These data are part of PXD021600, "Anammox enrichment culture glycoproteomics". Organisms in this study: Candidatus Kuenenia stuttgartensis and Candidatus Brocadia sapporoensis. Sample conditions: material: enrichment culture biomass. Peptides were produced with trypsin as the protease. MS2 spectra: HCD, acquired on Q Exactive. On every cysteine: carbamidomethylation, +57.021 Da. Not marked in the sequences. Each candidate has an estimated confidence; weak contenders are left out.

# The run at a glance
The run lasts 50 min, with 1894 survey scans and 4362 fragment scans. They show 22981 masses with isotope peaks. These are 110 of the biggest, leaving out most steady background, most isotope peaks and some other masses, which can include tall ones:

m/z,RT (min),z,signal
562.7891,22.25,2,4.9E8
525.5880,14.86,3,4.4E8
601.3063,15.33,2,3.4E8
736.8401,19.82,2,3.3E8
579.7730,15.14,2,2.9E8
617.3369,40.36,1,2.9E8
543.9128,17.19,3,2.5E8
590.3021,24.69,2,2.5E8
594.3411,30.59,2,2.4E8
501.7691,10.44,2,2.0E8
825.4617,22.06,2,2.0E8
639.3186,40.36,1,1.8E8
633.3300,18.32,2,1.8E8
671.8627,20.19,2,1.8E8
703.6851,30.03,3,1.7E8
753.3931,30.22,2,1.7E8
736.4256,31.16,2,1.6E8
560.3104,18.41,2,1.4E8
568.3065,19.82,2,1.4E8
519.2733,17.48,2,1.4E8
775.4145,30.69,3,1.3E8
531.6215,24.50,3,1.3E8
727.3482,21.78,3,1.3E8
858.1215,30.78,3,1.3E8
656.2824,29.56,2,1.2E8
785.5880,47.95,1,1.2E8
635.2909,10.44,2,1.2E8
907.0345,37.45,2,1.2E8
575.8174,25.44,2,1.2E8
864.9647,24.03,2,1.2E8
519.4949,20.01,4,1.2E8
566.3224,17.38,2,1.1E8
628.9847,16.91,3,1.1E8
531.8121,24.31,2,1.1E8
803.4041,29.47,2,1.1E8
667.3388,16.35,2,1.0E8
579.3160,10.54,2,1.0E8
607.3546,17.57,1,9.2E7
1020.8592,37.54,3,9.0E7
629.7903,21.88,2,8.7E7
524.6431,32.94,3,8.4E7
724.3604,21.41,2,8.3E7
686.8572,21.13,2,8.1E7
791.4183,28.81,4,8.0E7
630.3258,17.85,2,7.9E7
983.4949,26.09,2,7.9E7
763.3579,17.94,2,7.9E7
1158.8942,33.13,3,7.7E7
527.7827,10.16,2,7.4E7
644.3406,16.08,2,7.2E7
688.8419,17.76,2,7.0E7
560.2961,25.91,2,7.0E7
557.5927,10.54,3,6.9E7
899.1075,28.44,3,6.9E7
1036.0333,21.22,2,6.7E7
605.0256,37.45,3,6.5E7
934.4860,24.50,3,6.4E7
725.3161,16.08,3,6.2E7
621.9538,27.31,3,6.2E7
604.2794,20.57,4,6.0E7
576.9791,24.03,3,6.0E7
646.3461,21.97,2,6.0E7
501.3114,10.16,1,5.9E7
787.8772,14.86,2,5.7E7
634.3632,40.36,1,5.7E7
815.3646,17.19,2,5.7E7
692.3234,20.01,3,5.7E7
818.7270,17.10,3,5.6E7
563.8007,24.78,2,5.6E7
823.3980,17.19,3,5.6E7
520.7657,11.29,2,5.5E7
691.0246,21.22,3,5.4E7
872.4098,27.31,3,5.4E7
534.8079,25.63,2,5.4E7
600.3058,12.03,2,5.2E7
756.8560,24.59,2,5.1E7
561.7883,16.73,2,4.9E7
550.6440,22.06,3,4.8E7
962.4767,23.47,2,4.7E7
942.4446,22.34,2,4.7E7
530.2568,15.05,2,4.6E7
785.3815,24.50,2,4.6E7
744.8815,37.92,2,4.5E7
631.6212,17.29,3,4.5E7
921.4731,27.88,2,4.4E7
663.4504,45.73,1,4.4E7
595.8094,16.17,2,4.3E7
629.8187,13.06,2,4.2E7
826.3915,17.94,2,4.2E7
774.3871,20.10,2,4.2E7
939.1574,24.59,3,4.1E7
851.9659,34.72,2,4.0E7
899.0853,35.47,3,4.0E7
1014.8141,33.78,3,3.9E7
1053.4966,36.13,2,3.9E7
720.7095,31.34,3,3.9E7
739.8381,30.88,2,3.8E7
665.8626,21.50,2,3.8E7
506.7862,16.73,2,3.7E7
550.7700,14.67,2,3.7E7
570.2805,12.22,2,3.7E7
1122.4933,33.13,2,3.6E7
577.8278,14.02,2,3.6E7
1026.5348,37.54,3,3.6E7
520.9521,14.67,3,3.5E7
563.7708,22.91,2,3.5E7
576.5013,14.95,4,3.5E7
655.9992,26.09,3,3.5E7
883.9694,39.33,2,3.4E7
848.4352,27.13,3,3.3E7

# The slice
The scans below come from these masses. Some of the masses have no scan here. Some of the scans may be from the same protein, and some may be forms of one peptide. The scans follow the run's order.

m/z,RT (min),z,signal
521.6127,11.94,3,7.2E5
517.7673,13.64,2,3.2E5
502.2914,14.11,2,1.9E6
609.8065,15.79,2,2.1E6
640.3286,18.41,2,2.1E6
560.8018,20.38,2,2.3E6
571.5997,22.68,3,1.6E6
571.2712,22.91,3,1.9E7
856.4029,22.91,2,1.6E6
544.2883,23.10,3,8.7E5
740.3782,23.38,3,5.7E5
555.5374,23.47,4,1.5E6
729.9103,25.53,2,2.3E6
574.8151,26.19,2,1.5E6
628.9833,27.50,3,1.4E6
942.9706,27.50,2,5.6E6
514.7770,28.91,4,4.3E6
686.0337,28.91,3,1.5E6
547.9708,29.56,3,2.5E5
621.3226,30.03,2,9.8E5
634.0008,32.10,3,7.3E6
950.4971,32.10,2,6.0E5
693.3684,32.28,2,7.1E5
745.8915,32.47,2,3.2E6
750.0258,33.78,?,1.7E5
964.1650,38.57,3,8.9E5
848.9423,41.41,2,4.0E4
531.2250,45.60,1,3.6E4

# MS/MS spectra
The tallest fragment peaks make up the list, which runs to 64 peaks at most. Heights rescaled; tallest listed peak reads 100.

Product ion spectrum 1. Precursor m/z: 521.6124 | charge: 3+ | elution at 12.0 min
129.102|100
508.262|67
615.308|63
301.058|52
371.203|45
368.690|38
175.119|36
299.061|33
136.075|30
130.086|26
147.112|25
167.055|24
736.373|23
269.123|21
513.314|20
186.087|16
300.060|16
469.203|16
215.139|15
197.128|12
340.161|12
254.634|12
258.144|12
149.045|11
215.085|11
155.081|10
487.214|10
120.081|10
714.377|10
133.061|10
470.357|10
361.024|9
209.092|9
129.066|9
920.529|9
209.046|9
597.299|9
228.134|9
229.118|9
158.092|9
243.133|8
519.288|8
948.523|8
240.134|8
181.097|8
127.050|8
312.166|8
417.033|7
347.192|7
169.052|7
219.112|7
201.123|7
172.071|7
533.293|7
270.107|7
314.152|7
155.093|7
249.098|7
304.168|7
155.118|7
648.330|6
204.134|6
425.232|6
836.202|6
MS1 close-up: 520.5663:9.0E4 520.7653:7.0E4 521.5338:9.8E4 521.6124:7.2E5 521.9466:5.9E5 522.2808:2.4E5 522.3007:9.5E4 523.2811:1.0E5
Best match: RVDHVEIVPGNAEK 99%
Peak assignments: y1-H2O = 129.10, b4 = 508.26, y6 = 615.31, b3 = 371.20, b6^2 = 368.69, y1-NH3 = 130.09, y1 = 147.11, b6 = 736.37, int. PGN = 269.12, int. PGNAE = 469.20, int. PGNA = 340.16, b4^2 = 254.63, y2-H2O = 258.14, b2-NH3^2 = 120.08, y7 = 714.38, a8 = 920.53, y6-H2O = 597.30, y10-H2O^2 = 519.29, b8 = 948.52, y3 = 347.19, b5^2 = 304.17, b7^2 = 425.23

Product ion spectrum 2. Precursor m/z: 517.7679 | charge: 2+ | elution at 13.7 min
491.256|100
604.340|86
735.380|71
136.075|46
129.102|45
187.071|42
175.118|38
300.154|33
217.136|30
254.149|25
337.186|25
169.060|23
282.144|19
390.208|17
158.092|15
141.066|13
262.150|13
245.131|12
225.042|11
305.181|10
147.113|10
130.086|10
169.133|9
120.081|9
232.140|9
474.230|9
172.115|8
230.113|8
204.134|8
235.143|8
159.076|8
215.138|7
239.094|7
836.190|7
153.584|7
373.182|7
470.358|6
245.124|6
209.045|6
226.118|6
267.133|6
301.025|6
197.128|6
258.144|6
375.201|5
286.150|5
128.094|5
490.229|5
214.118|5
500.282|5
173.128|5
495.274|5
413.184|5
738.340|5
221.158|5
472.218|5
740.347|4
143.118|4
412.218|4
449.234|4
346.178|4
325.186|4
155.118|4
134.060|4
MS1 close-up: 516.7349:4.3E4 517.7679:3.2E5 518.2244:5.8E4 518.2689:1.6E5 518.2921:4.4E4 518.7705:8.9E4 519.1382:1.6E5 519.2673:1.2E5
Best match: EGIMITQSR 99%
Peak assignments: y4 = 491.26, y5 = 604.34, y6 = 735.38, b2 = 187.07, y1 = 175.12, b3 = 300.15, int. IM-CO = 217.14, b2-H2O = 169.06, b3-H2O = 282.14, y3 = 390.21, y1-NH3 = 158.09, y2 = 262.15, int. IM = 245.13, y4-NH3 = 474.23, int. TQ = 230.11, a2 = 159.08, int. IT = 215.14, y3-NH3 = 373.18, y2-NH3 = 245.12, int. IT-H2O = 197.13, b4-H2O = 413.18, int. MIT = 346.18

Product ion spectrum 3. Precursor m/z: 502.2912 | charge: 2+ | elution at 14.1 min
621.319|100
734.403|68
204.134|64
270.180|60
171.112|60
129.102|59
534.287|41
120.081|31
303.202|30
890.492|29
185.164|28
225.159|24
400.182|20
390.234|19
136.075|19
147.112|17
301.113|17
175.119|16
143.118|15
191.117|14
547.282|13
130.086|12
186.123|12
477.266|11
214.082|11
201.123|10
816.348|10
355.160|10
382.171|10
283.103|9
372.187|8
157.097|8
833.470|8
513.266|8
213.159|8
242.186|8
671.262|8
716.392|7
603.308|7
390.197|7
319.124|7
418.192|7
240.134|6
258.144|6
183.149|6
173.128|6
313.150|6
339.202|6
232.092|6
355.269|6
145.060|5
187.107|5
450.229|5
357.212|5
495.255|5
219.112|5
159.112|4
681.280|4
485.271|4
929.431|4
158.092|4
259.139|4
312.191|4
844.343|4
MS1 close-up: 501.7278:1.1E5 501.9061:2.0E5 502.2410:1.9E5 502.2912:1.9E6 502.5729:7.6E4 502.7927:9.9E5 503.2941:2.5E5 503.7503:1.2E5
Best match: LGVLSGSSVGK 99%
Peak assignments: y7 = 621.32, y8 = 734.40, y2 = 204.13, b3 = 270.18, b2 = 171.11, y1-H2O = 129.10, y6 = 534.29, y3 = 303.20, y10 = 890.49, int. VL-CO = 185.16, y4 = 390.23, y1 = 147.11, a2 = 143.12, y1-NH3 = 130.09, y2-H2O = 186.12, y5 = 477.27, int. SGS-H2O = 214.08, int. LS = 201.12, int. GV = 157.10, y9 = 833.47, int. VL = 213.16, a3 = 242.19, y8-H2O = 716.39, y7-H2O = 603.31, int. SGSS = 319.12, int. LSG-H2O = 240.13, int. LSG = 258.14, int. LS-CO = 173.13, int. SGS = 232.09, int. SG = 145.06, y2-NH3 = 187.11, int. GVLS = 357.21

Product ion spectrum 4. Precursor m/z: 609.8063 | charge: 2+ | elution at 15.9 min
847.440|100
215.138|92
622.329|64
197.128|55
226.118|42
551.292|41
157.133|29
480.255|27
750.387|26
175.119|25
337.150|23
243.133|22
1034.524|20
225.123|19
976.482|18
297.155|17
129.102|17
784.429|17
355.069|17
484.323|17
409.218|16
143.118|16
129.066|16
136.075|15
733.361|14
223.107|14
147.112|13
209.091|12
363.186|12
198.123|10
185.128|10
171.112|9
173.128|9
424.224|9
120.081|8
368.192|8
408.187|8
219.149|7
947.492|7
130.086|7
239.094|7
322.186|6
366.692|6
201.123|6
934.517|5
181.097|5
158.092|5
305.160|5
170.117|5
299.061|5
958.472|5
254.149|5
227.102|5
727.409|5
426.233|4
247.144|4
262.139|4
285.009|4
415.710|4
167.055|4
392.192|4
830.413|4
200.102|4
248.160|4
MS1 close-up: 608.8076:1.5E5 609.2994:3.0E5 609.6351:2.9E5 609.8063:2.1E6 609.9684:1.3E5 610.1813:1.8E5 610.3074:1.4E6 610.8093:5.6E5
Best match: EIEPQAAASFR 99%
Peak assignments: y8 = 847.44, a2 = 215.14, y6 = 622.33, int. PQ = 226.12, y5 = 551.29, y4 = 480.26, y7 = 750.39, y1 = 175.12, b2 = 243.13, b2-H2O = 225.12, y9 = 976.48, int. PQA = 297.16, y3 = 409.22, y7-NH3 = 733.36, int. EP-H2O = 209.09, int. PQ-CO = 198.12, y8^2 = 424.22, immonium F = 120.08, int. PQAA = 368.19, y2 = 322.19, y7-H2O^2 = 366.69, y1-NH3 = 158.09, y2-NH3 = 305.16, y9-H2O = 958.47, int. EP = 227.10, y8-NH3^2 = 415.71, y3-NH3 = 392.19, y8-NH3 = 830.41, int. QA = 200.10

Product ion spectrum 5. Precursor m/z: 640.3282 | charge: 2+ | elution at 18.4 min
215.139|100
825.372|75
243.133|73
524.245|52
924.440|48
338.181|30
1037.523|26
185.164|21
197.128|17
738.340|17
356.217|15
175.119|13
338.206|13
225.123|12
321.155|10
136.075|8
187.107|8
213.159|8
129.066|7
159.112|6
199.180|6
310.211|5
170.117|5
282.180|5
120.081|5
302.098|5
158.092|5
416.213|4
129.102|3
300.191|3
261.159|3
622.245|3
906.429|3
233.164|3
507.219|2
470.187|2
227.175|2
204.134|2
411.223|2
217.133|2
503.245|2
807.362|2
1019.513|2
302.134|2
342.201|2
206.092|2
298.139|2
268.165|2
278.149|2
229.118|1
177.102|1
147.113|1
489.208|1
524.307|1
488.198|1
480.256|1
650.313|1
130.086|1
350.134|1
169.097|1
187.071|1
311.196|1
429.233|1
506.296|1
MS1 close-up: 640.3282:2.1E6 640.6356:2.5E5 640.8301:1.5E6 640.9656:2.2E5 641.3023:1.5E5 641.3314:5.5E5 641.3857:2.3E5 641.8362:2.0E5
Best match: EIIVSVDGEYR 99%
Peak assignments: a2 = 215.14, y7 = 825.37, b2 = 243.13, y4 = 524.25, y8 = 924.44, y2 = 338.18, y9 = 1037.52, int. IV-CO = 185.16, y6 = 738.34, b3 = 356.22, y1 = 175.12, b3-H2O = 338.21, b2-H2O = 225.12, y2-NH3 = 321.16, immonium Y = 136.08, int. VS = 187.11, int. IV = 213.16, int. VS-CO = 159.11, int. II-CO = 199.18, int. IVS-H2O = 282.18, int. DGE = 302.10, y1-NH3 = 158.09, int. IVS = 300.19, y5-NH3 = 622.25, y8-H2O = 906.43, y4-NH3 = 507.22, int. II = 227.18, y7-H2O = 807.36, y9-H2O = 1019.51, int. SVD = 302.13, b5-H2O = 524.31, int. GEY = 350.13, int. VS-H2O = 169.10, int. GE = 187.07

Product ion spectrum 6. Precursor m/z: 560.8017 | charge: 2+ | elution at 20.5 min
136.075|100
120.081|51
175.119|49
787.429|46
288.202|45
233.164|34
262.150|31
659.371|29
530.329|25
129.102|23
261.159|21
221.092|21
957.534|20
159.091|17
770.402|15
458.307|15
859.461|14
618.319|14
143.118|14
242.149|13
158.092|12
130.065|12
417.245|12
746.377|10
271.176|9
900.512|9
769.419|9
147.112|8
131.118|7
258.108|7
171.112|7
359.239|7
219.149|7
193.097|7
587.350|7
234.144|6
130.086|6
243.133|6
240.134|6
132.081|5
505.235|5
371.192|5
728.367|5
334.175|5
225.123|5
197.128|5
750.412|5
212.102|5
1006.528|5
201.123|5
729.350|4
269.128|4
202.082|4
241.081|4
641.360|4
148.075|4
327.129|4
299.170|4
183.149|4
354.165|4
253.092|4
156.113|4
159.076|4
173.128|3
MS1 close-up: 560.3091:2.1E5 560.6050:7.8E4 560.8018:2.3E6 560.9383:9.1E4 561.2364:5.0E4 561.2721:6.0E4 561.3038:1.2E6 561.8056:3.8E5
Best match: YGIQEIEIR 99%
Peak assignments: immonium Y = 136.08, y1 = 175.12, y6 = 787.43, y2 = 288.20, y5 = 659.37, y4 = 530.33, b2 = 221.09, y8 = 957.53, y6-NH3 = 770.40, int. GI-CO = 143.12, int. IQ = 242.15, y1-NH3 = 158.09, y3 = 417.25, y2-NH3 = 271.18, y7 = 900.51, y6-H2O = 769.42, int. QE = 258.11, int. GI = 171.11, a2 = 193.10, int. EI = 243.13, int. IQE = 371.19, b3 = 334.18, int. EI-H2O = 225.12, y5-H2O = 641.36, int. GIQ = 299.17

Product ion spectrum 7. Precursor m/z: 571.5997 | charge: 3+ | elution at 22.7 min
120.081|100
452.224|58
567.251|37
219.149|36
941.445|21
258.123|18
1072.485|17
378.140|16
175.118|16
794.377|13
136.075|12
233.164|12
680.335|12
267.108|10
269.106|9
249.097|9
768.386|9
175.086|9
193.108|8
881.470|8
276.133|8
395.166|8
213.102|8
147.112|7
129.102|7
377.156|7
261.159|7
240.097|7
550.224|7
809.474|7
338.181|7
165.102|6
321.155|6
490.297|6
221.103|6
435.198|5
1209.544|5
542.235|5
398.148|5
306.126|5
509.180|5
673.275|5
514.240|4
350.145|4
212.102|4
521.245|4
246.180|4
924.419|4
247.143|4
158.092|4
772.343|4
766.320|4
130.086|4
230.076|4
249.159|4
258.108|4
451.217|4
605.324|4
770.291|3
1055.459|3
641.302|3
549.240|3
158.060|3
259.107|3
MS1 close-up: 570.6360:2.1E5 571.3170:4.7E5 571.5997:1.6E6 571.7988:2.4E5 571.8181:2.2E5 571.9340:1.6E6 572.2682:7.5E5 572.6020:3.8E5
Best match: VFQEHMFNLN[+0.9840]NYR 99%
Peak assignments: immonium F = 120.08, y3 = 452.22, y4 = 567.25, a2 = 219.15, y7 = 941.45, y8 = 1072.49, y1 = 175.12, y6 = 794.38, immonium Y = 136.08, y5 = 680.34, int. EH = 267.11, int. HM = 269.11, int. EH-H2O = 249.10, int. FQ = 276.13, int. QEH = 395.17, int. QEH-H2O = 377.16, int. QE-H2O = 240.10, y4-NH3 = 550.22, y2 = 338.18, b5^2 = 321.16, y3-NH3 = 435.20, y9 = 1209.54, int. FQEH = 542.24, int. EHM = 398.15, y7-NH3 = 924.42, b2 = 247.14, y1-NH3 = 158.09, b6 = 772.34, int. N[+0.9840]N = 230.08, int. QE = 258.11, y8-NH3 = 1055.46, b5 = 641.30, y4-H2O = 549.24

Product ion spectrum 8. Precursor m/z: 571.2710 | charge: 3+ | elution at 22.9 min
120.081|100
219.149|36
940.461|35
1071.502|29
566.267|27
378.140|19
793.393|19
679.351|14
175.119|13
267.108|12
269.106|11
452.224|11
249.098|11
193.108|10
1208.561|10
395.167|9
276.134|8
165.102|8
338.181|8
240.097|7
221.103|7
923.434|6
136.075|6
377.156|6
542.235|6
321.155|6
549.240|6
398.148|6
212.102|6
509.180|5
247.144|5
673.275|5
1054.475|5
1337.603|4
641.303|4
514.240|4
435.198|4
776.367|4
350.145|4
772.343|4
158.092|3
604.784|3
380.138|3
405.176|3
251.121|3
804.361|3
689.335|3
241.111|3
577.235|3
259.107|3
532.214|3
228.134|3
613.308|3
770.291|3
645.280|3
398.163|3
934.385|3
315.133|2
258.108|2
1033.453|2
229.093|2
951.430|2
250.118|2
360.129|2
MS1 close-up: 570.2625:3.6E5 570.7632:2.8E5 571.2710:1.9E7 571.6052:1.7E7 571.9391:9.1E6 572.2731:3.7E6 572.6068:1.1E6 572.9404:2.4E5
Relative to scan 7, the neutral mass is about 0.99 Da lighter. Recurring here: scan 7's b2, b5, b5^2, b6, y1, y2 and y3. Moved by the same mass: scan 7's y4 to 566.27, y5 to 679.35, y6 to 793.39, y7 to 940.46, y8 to 1071.50.
Best match: VFQEHMFNLNNYR 99%
Peak assignments: immonium F = 120.08, a2 = 219.15, y7 = 940.46, y8 = 1071.50, y4 = 566.27, y6 = 793.39, y5 = 679.35, y1 = 175.12, int. EH = 267.11, int. HM = 269.11, y3 = 452.22, int. EH-H2O = 249.10, y9 = 1208.56, int. QEH = 395.17, int. FQ = 276.13, y2 = 338.18, int. QE-H2O = 240.10, y7-NH3 = 923.43, immonium Y = 136.08, int. QEH-H2O = 377.16, int. FQEH = 542.24, b5^2 = 321.16, y4-NH3 = 549.24, int. EHM = 398.15, b2 = 247.14, y8-NH3 = 1054.48, y10 = 1337.60, b5 = 641.30, y3-NH3 = 435.20, y6-NH3 = 776.37, b6 = 772.34, y1-NH3 = 158.09, y9^2 = 604.78, int. EHM-H2O = 380.14, int. FQE = 405.18, int. HM-CO = 241.11, int. NL = 228.13, a5 = 613.31, int. QE = 258.11, b8 = 1033.45, int. NN = 229.09

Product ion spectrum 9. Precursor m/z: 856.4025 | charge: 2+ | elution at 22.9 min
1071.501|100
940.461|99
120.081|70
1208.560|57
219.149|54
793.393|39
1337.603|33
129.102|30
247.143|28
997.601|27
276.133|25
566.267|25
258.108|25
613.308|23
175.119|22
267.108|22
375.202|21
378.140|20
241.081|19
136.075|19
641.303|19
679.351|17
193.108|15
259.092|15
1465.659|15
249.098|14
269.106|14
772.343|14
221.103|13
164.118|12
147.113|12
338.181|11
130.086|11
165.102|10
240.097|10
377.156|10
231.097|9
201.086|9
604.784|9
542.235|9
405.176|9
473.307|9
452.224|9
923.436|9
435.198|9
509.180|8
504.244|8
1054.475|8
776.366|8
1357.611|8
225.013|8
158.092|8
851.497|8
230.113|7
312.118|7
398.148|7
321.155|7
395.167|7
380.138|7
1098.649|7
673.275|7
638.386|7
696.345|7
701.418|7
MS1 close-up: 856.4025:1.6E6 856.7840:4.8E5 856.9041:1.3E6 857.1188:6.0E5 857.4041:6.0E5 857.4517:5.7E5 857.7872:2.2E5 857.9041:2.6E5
Same neutral mass as scan 8, at another charge and at about the same time. The peaks in common include scan 8's y4, y5, y6, y7, y8, y9, y9^2 and y10.
Best match: VFQEHMFNLNNYR 99%
Peak assignments: y8 = 1071.50, y7 = 940.46, immonium F = 120.08, y9 = 1208.56, a2 = 219.15, y6 = 793.39, y10 = 1337.60, b2 = 247.14, int. FQ = 276.13, y4 = 566.27, int. QE = 258.11, a5 = 613.31, y1 = 175.12, int. EH = 267.11, b3 = 375.20, immonium Y = 136.08, b5 = 641.30, y5 = 679.35, y11 = 1465.66, int. EH-H2O = 249.10, int. HM = 269.11, b6 = 772.34, y2 = 338.18, int. QE-H2O = 240.10, int. QEH-H2O = 377.16, y9^2 = 604.78, int. FQEH = 542.24, int. FQE = 405.18, y3 = 452.22, y7-NH3 = 923.44, y3-NH3 = 435.20, b4 = 504.24, y8-NH3 = 1054.48, y6-NH3 = 776.37, y1-NH3 = 158.09, int. QE-CO = 230.11, int. EHM = 398.15, y2-NH3 = 321.16, int. QEH = 395.17, int. EHM-H2O = 380.14

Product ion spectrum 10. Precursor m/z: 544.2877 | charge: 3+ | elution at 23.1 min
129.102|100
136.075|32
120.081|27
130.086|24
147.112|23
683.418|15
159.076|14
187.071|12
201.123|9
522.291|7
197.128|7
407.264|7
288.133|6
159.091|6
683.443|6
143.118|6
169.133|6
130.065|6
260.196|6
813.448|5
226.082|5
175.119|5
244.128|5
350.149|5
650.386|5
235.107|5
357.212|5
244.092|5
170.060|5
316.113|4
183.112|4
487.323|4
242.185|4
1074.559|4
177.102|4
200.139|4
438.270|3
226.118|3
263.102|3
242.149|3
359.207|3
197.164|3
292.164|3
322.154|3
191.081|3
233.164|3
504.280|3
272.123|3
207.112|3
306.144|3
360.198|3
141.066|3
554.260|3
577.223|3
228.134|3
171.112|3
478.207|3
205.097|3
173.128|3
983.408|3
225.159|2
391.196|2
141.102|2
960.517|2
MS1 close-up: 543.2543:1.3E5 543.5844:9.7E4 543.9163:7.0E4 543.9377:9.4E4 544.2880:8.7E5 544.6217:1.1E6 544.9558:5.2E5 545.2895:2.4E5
Best match: LKDAENFYKDFLK 99%
Peak assignments: y1-H2O = 129.10, immonium Y = 136.08, immonium F = 120.08, y1-NH3 = 130.09, y1 = 147.11, y4 = 522.29, y3 = 407.26, y2 = 260.20, y6 = 813.45, y5 = 650.39, b3 = 357.21, int. DAE = 316.11, b2 = 242.19, y8 = 1074.56, y4-H2O = 504.28, int. FYKD = 554.26, b2-NH3 = 225.16, int. KDF = 391.20, y7 = 960.52

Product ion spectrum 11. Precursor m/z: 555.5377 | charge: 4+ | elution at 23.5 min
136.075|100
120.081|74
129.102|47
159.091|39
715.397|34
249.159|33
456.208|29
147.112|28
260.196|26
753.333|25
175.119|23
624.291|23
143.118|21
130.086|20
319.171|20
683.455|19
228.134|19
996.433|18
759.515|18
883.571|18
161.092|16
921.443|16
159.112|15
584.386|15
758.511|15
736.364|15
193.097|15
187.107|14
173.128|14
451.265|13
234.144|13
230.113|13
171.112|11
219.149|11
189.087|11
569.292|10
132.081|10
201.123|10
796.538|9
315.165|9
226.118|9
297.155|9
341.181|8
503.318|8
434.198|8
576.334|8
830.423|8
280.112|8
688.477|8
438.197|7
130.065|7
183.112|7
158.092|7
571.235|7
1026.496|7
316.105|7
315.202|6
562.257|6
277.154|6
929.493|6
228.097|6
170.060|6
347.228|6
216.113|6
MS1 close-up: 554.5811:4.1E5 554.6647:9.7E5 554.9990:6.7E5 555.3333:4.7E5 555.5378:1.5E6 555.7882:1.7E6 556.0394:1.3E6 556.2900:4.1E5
Best match: VSSLTNHFGSIFVDPDKDIK 90%
Peak assignments: immonium F = 120.08, y1-H2O = 129.10, y6 = 715.40, int. DPDK = 456.21, y1 = 147.11, y2 = 260.20, y1-NH3 = 130.09, a2 = 159.11, b2 = 187.11, int. PDKDI = 569.29, int. PDK = 341.18, y4 = 503.32, y7 = 830.42, y8 = 929.49

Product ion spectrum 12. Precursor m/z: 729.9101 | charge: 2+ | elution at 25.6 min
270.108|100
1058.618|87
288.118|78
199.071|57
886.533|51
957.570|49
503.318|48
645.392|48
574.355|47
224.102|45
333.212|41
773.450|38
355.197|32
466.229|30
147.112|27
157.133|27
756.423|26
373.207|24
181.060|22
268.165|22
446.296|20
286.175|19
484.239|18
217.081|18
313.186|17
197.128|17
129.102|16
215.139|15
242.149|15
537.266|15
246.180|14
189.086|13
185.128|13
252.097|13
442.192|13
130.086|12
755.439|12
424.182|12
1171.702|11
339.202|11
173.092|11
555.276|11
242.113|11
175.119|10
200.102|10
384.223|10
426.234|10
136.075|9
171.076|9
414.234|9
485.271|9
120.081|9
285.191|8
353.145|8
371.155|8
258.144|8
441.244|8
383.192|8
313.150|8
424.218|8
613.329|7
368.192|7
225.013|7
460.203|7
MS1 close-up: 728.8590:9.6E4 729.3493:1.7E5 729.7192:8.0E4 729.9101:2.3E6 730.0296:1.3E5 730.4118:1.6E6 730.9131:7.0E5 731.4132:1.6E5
Best match: ESAITALQAAGLSVK 99%
Peak assignments: b3-H2O = 270.11, y11 = 1058.62, b3 = 288.12, b2-H2O = 199.07, y9 = 886.53, y10 = 957.57, y5 = 503.32, y7 = 645.39, y6 = 574.36, y3 = 333.21, y8 = 773.45, y1 = 147.11, int. AI-CO = 157.13, y8-NH3 = 756.42, int. SAIT = 373.21, int. AIT-H2O = 268.17, y4 = 446.30, int. AIT = 286.18, b5-H2O = 484.24, b2 = 217.08, int. ALQ = 313.19, int. IT-H2O = 197.13, y1-H2O = 129.10, int. IT = 215.14, int. LQ = 242.15, y2 = 246.18, a2 = 189.09, int. AI = 185.13, y1-NH3 = 130.09, y8-H2O = 755.44, y12 = 1171.70, int. TA = 173.09, b6-H2O = 555.28, int. QA = 200.10, int. ALQA = 384.22, int. TALQ = 414.23, int. GLS = 258.14, b4-H2O = 383.19

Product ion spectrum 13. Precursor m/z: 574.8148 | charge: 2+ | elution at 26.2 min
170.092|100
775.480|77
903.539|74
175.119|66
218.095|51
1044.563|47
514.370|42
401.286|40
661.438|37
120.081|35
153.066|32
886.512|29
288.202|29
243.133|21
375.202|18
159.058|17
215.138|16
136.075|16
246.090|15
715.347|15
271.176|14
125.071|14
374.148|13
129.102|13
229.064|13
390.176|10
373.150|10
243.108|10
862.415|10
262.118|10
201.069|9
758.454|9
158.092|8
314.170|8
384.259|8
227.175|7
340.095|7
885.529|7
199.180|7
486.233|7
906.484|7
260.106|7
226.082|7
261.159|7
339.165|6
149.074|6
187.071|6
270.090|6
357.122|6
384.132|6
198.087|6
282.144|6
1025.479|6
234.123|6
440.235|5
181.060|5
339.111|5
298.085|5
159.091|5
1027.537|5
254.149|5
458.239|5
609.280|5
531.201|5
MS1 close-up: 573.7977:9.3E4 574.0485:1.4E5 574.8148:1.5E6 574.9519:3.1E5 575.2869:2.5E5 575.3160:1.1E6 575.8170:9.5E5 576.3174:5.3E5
Best match: NMQNFLLLR 99%
Peak assignments: y6 = 775.48, y7 = 903.54, y1 = 175.12, a2 = 218.10, y4 = 514.37, y3 = 401.29, y5 = 661.44, immonium F = 120.08, y7-NH3 = 886.51, y2 = 288.20, int. NFL = 375.20, b2 = 246.09, y2-NH3 = 271.18, b3 = 374.15, b2-NH3 = 229.06, int. QNF = 390.18, int. QN = 243.11, int. NF = 262.12, y6-NH3 = 758.45, y1-NH3 = 158.09, y3-NH3 = 384.26, int. LL = 227.18, int. LL-CO = 199.18, int. MQ = 260.11, int. FL = 261.16, b3-NH3 = 357.12, int. NF-CO = 234.12

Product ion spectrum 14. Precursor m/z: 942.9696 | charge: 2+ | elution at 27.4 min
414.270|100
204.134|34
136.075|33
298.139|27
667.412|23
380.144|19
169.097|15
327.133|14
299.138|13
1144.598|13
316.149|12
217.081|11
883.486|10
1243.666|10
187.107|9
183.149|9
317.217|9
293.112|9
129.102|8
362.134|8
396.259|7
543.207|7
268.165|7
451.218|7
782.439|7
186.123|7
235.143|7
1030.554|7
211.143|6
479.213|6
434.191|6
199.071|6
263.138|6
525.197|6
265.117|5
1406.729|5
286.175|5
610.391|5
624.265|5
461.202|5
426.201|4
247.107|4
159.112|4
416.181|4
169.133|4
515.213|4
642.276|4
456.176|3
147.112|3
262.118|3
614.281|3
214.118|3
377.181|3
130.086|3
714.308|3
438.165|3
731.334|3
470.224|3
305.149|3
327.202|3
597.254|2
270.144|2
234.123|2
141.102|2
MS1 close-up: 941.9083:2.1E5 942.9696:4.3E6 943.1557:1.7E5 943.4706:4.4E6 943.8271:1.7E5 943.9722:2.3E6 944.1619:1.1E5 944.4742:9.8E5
Best match: VSEYYVNFTDGPVPLGK 99%
Peak assignments: y4 = 414.27, y2 = 204.13, immonium Y = 136.08, b3-H2O = 298.14, y7 = 667.41, int. SEY = 380.14, b2-H2O = 169.10, int. YY = 327.13, int. YY-CO = 299.14, y11 = 1144.60, b3 = 316.15, int. SE = 217.08, y9 = 883.49, y12 = 1243.67, b2 = 187.11, int. PL-CO = 183.15, y3 = 317.22, int. EY = 293.11, y1-H2O = 129.10, int. SEY-H2O = 362.13, y4-H2O = 396.26, int. SEYY = 543.21, int. PLG = 268.17, a4 = 451.22, y8 = 782.44, y2-H2O = 186.12, int. YV-CO = 235.14, y10 = 1030.55, int. PL = 211.14, b4 = 479.21, int. SE-H2O = 199.07, int. YV = 263.14, int. EY-CO = 265.12, y13 = 1406.73, y6 = 610.39, b5-H2O = 624.27, b4-H2O = 461.20, int. YYV = 426.20, a2 = 159.11, b5 = 642.28, int. EYY = 456.18, y1 = 147.11, int. NF = 262.12, a5 = 614.28, int. VN = 214.12, int. YVN = 377.18, y1-NH3 = 130.09, int. EYY-H2O = 438.17, int. NF-CO = 234.12

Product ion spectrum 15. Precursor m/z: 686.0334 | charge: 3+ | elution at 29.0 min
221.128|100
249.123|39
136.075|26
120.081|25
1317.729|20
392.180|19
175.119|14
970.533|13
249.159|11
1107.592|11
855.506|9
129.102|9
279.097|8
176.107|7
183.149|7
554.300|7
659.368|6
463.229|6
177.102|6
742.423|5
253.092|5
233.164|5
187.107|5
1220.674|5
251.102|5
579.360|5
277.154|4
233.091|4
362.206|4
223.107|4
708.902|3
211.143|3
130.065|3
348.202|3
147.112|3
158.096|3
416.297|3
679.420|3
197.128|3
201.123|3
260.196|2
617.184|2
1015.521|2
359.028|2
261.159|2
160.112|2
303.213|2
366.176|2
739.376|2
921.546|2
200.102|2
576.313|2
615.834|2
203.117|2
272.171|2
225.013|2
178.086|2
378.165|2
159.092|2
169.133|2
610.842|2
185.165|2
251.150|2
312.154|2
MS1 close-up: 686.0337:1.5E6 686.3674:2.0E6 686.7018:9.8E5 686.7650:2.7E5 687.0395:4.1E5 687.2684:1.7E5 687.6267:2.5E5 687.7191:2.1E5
Best match: TFLYDVPLHDLYYLKR 99%
Peak assignments: a2 = 221.13, b2 = 249.12, immonium Y = 136.08, immonium F = 120.08, y10 = 1317.73, int. LYD = 392.18, y1 = 175.12, y7 = 970.53, int. LY-CO = 249.16, y8 = 1107.59, y6 = 855.51, int. YD = 279.10, int. PL-CO = 183.15, y8^2 = 554.30, y10^2 = 659.37, int. PLHD = 463.23, y5 = 742.42, int. HD = 253.09, int. FL-CO = 233.16, y9 = 1220.67, int. YD-CO = 251.10, y4 = 579.36, int. LY = 277.15, b3 = 362.21, y11^2 = 708.90, int. PL = 211.14, int. PLH = 348.20, y3 = 416.30, int. VP = 197.13, int. FL = 261.16, y2 = 303.21, int. LHD = 366.18, int. PLHDLY = 739.38, int. PLHDL = 576.31, int. YDV = 378.17, int. VP-CO = 169.13, y9^2 = 610.84, int. LH = 251.15, int. DVP = 312.15

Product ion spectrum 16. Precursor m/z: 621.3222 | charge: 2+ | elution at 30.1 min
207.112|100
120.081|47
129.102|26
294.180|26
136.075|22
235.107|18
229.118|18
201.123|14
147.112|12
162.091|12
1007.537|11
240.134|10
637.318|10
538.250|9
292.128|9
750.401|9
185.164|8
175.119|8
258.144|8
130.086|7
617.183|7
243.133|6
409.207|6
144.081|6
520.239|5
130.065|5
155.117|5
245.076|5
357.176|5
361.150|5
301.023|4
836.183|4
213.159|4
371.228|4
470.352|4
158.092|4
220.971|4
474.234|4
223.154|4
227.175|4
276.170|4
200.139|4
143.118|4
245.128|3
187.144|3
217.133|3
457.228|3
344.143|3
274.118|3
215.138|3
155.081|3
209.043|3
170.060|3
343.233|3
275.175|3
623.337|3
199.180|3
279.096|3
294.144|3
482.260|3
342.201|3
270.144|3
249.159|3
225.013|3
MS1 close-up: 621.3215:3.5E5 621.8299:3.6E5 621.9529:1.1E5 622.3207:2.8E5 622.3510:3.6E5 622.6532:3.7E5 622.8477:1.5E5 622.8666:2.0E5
Best match: SFGSLLVEDFK 99%
Peak assignments: a2 = 207.11, immonium F = 120.08, y1-H2O = 129.10, y2 = 294.18, b2 = 235.11, int. VE = 229.12, int. SL = 201.12, y1 = 147.11, y9 = 1007.54, int. GSL-H2O = 240.13, y5 = 637.32, y4 = 538.25, b3 = 292.13, y6 = 750.40, int. LV-CO = 185.16, int. GSL = 258.14, y1-NH3 = 130.09, y3 = 409.21, y4-H2O = 520.24, int. ED = 245.08, b4-H2O = 361.15, int. LV = 213.16, int. GSLL = 371.23, b5-H2O = 474.23, int. LL = 227.18, y2-H2O = 276.17, int. LVED = 457.23, int. VED = 344.14, b3-H2O = 274.12, int. LL-CO = 199.18, int. LVE = 342.20

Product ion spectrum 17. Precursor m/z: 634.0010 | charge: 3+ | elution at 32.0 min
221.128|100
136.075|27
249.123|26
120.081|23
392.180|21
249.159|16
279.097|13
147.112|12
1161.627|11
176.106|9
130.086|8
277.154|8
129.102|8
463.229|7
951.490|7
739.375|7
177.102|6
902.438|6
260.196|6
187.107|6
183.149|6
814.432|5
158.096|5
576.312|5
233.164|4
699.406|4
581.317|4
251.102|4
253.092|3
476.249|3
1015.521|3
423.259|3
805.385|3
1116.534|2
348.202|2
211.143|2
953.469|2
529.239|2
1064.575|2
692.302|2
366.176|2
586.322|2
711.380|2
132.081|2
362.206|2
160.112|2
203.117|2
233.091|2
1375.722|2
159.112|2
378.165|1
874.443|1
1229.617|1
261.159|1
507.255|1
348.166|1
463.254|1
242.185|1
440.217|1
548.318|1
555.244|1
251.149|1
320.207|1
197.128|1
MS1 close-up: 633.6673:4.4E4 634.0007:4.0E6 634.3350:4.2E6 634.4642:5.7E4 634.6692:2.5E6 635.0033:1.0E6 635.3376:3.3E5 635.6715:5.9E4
Relative to scan 15, the neutral mass is about 156.10 Da lighter. Recurring here: that scan's b2 and b3. Shifted by that mass: that scan's y2 to 147.11 (y1 here), y3 to 260.20 (y2 here), y4 to 423.26 (y3 here), y5 to 586.32 (y4 here), y6 to 699.41 (y5 here).
Best match: TFLYDVPLHDLYYLK 99%
Peak assignments: a2 = 221.13, immonium Y = 136.08, b2 = 249.12, immonium F = 120.08, int. LYD = 392.18, int. LY-CO = 249.16, int. YD = 279.10, y1 = 147.11, y9 = 1161.63, y1-NH3 = 130.09, int. LY = 277.15, y1-H2O = 129.10, int. PLHD = 463.23, y7 = 951.49, int. PLHDLY = 739.38, y2 = 260.20, int. PL-CO = 183.15, y6 = 814.43, int. PLHDL = 576.31, int. FL-CO = 233.16, y5 = 699.41, y9^2 = 581.32, int. YD-CO = 251.10, int. HD = 253.09, y7^2 = 476.25, y3 = 423.26, int. PLH = 348.20, int. PL = 211.14, int. HDLY = 529.24, y8 = 1064.58, int. LHD = 366.18, y4 = 586.32, b3 = 362.21, y11 = 1375.72, int. YDV = 378.17, int. FL = 261.16, b4-H2O = 507.26, y2-H2O = 242.19, int. LYY = 440.22, int. DLYY = 555.24, int. LH = 251.15, int. VP = 197.13

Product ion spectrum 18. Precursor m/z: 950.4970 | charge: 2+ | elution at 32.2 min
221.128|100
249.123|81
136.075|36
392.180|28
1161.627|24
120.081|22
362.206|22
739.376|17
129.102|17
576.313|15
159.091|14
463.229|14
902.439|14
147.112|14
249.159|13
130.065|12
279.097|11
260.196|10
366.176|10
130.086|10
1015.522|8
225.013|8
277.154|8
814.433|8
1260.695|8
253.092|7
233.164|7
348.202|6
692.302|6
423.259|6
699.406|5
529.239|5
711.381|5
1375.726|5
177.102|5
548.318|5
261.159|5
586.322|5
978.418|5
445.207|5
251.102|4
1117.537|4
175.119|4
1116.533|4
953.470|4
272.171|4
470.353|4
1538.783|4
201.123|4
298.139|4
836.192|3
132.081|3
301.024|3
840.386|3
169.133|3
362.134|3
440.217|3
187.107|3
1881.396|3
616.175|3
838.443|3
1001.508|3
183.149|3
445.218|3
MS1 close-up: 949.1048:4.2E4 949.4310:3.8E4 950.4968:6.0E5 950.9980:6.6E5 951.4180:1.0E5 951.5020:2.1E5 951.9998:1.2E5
Same neutral mass as scan 17, in a different charge state and at about the same time. Recurring here: that scan's y1, y2, y3, y4, y5, y6, y9 and y11.
Best match: TFLYDVPLHDLYYLK 99%
Peak assignments: a2 = 221.13, b2 = 249.12, immonium Y = 136.08, int. LYD = 392.18, y9 = 1161.63, immonium F = 120.08, b3 = 362.21, int. PLHDLY = 739.38, y1-H2O = 129.10, int. PLHDL = 576.31, int. PLHD = 463.23, y1 = 147.11, int. LY-CO = 249.16, int. YD = 279.10, y2 = 260.20, int. LHD = 366.18, y1-NH3 = 130.09, int. LY = 277.15, y6 = 814.43, y10 = 1260.70, int. HD = 253.09, int. FL-CO = 233.16, int. PLH = 348.20, y3 = 423.26, y5 = 699.41, int. HDLY = 529.24, y11 = 1375.73, int. FL = 261.16, y4 = 586.32, int. YD-CO = 251.10, y12 = 1538.78, int. LYY = 440.22

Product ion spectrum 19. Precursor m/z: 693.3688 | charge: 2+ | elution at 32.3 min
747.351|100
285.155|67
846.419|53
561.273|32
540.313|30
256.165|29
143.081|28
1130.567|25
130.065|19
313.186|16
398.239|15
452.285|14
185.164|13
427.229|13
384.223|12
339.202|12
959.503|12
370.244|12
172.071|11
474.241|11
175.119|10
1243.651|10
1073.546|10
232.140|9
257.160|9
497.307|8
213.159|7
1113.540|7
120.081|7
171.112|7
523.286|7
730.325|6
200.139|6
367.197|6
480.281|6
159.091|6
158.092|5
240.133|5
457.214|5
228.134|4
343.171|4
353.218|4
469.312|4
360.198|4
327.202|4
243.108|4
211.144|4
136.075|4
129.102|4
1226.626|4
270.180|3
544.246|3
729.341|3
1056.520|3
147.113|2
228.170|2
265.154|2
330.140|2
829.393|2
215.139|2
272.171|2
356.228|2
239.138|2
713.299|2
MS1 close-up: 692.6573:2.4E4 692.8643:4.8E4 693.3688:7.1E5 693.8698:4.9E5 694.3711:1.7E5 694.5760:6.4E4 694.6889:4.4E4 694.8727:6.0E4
Best match: no reliable match

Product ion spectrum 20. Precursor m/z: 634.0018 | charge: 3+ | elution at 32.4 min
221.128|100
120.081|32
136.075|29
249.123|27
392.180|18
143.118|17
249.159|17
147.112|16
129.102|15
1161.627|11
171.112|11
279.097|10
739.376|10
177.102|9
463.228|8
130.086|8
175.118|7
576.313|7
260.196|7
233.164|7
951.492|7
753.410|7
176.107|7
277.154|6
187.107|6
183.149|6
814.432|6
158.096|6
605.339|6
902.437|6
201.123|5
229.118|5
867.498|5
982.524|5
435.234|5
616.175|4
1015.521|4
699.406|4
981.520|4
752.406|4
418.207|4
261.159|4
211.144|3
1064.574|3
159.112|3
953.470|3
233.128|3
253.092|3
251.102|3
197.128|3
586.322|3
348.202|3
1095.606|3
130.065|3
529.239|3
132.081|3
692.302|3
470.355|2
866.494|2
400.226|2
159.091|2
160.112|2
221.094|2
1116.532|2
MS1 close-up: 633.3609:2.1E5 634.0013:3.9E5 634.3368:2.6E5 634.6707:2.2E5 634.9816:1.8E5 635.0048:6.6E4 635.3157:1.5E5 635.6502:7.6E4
Same precursor as scan 17 and at about the same time. Shared peaks include scan 17's y1, y2, y4, y5, y6, y7, y8 and y9.
Best match: TFLYDVPLHDLYYLK 99%
Peak assignments: a2 = 221.13, immonium F = 120.08, immonium Y = 136.08, b2 = 249.12, int. LYD = 392.18, int. LY-CO = 249.16, y1 = 147.11, y1-H2O = 129.10, y9 = 1161.63, int. YD = 279.10, int. PLHDLY = 739.38, int. PLHD = 463.23, y1-NH3 = 130.09, int. PLHDL = 576.31, y2 = 260.20, int. FL-CO = 233.16, y7 = 951.49, int. LY = 277.15, int. PL-CO = 183.15, y6 = 814.43, int. DL-CO = 201.12, int. DL = 229.12, y5 = 699.41, int. FL = 261.16, int. PL = 211.14, y8 = 1064.57, int. HD = 253.09, int. YD-CO = 251.10, int. VP = 197.13, y4 = 586.32, int. PLH = 348.20, int. HDLY = 529.24

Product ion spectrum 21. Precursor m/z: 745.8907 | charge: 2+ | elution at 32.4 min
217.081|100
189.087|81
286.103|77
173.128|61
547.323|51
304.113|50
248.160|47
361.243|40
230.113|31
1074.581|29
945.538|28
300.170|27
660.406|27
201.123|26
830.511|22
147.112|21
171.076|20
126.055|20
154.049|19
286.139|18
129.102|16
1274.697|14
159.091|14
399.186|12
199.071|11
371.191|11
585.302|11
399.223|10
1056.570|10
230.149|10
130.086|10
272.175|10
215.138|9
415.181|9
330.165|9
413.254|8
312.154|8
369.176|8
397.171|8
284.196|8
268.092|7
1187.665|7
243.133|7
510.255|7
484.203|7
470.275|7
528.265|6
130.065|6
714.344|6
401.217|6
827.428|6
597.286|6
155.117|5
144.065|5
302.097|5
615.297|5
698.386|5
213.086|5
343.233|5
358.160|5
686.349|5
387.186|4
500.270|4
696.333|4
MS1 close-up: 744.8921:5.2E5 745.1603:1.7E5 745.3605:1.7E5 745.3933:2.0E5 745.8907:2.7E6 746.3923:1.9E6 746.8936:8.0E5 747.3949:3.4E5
Best match: SESLEDGILWLTK 99%
Peak assignments: b2 = 217.08, a2 = 189.09, b3-H2O = 286.10, int. SL-CO = 173.13, y4 = 547.32, b3 = 304.11, y2 = 248.16, y3 = 361.24, y9 = 1074.58, y8 = 945.54, int. LW = 300.17, y5 = 660.41, int. SL = 201.12, y7 = 830.51, y1 = 147.11, int. DGI = 286.14, y1-H2O = 129.10, y11 = 1274.70, immonium W = 159.09, b4-H2O = 399.19, b2-H2O = 199.07, int. DGIL = 399.22, y9-H2O = 1056.57, y2-H2O = 230.15, y1-NH3 = 130.09, int. LW-CO = 272.18, int. LT = 215.14, int. LEDG = 415.18, int. ESL = 330.17, int. ILW = 413.25, int. ESL-H2O = 312.15, int. GIL = 284.20, y10 = 1187.67, int. LE = 243.13, int. GILW = 470.28, int. WLT = 401.22, int. EDG = 302.10, y3-H2O = 343.23, int. LED = 358.16

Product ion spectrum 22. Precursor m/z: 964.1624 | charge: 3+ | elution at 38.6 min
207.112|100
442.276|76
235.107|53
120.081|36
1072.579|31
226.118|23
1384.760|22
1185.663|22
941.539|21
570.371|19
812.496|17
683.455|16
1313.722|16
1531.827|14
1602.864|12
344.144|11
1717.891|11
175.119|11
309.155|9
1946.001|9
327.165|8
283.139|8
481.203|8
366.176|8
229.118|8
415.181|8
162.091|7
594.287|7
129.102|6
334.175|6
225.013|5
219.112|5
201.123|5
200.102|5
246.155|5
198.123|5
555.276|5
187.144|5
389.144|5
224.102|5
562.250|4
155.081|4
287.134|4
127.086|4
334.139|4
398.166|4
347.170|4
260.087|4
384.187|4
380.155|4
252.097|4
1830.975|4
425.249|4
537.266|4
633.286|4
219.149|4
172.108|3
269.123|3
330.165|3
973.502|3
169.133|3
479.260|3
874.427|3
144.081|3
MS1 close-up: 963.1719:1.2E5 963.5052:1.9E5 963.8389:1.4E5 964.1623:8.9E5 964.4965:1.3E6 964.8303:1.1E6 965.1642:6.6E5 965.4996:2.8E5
Best match: SFVDGPQTIDLDAFAQLMEELKPVAR 99%
Peak assignments: a2 = 207.11, y4 = 442.28, b2 = 235.11, immonium F = 120.08, y9 = 1072.58, int. PQ = 226.12, y12 = 1384.76, y10 = 1185.66, y8 = 941.54, y5 = 570.37, y7 = 812.50, y6 = 683.46, y11 = 1313.72, y13 = 1531.83, y14 = 1602.86, int. DLD = 344.14, y15 = 1717.89, y1 = 175.12, int. PQT-H2O = 309.16, y17 = 1946.00, int. PQT = 327.17, int. GPQ = 283.14, int. ID = 229.12, int. DLDA = 415.18, b3 = 334.18, int. AF = 219.11, int. ID-CO = 201.12, int. AQ = 200.10, y2 = 246.16, int. PQ-CO = 198.12, int. PQTID = 555.28, int. GP = 155.08, int. GP-CO = 127.09, int. DAF = 334.14, int. DGPQ = 398.17, int. FAQ = 347.17, int. GPQT = 384.19, y16 = 1830.98, y4-NH3 = 425.25, int. AQ-CO = 172.11, int. TID = 330.17, y17^2 = 973.50

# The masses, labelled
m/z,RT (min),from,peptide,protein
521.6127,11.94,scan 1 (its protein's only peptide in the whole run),RVDHVEIVPGNAEK,Putative Lactoylglutathione lyase (A0A2C9CF55) (rests on one peptide)
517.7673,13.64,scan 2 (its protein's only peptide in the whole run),EGIMITQSR,Putative membrane protein (A0A2C9CJ30) (rests on one peptide)
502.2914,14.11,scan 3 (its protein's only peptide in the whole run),LGVLSGSSVGK,rplQ (rests on one peptide)
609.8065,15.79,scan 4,EIEPQAAASFR,Conserved hypothetical thioredoxin protein (Q1PXU8)
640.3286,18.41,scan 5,EIIVSVDGEYR,Exported protein (Q1Q303)
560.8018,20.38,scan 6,YGIQEIEIR,rpsK
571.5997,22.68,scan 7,VFQEHMFNLN[+0.9840]NYR,Exported protein (Q1Q303)
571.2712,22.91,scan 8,VFQEHMFNLNNYR,Exported protein (Q1Q303)
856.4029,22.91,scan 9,VFQEHMFNLNNYR,Exported protein (Q1Q303)
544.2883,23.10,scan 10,LKDAENFYKDFLK,Conserved hypothetical thioredoxin protein (Q1PXU8)
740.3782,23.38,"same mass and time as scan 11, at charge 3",VSSLTNHFGSIFVDPDKDIK,Exported protein (Q1Q303)
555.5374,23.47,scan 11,VSSLTNHFGSIFVDPDKDIK,Exported protein (Q1Q303)
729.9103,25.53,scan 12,ESAITALQAAGLSVK,rpsK
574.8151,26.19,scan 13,NMQNFLLLR,aroA
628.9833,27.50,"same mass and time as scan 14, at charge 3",VSEYYVNFTDGPVPLGK,Exported protein (Q1Q303)
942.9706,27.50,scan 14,VSEYYVNFTDGPVPLGK,Exported protein (Q1Q303)
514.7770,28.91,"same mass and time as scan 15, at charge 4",TFLYDVPLHDLYYLKR,Exported protein (Q1Q303)
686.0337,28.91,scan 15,TFLYDVPLHDLYYLKR,Exported protein (Q1Q303)
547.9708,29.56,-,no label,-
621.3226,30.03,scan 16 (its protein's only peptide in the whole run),SFGSLLVEDFK,rpsC (rests on one peptide)
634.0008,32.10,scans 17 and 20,TFLYDVPLHDLYYLK,Exported protein (Q1Q303)
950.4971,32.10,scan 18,TFLYDVPLHDLYYLK,Exported protein (Q1Q303)
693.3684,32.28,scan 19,no label,-
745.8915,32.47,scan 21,SESLEDGILWLTK,Exported protein (Q1Q303)
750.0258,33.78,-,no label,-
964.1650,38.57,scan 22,SFVDGPQTIDLDAFAQLMEELKPVAR,aroA
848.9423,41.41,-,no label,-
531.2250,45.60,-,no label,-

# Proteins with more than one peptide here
- Scans 4 and 10: 2 peptides of Conserved hypothetical thioredoxin protein (KsCSTR_03830, Q1PXU8, Kuenenia stuttgartiensis). These scans cover residues 54-66 and 148-158 of its 314 residues.
- Scans 5, 7, 8, 9, 11, 14, 15, 17, 18, 20 and 21: 7 peptides of Exported protein (KsCSTR_21230, Q1Q303, Kuenenia stuttgartiensis). These scans cover residues 28-40, 77-92, 116-132, 149-161, 169-188 and 214-224 of its 242 residues.
- Scans 6 and 12: 2 peptides of Small ribosomal subunit protein uS11 (rpsK, Q1Q170, Kuenenia stuttgartiensis). These scans cover residues 73-81 and 90-104 of its 125 residues.
- Scans 13 and 22: 2 peptides of Phospho-2-dehydro-3-deoxyheptonate aldolase (aroA, Q1Q3V0, Kuenenia stuttgartiensis). These scans cover residues 188-196 and 307-332 of its 338 residues.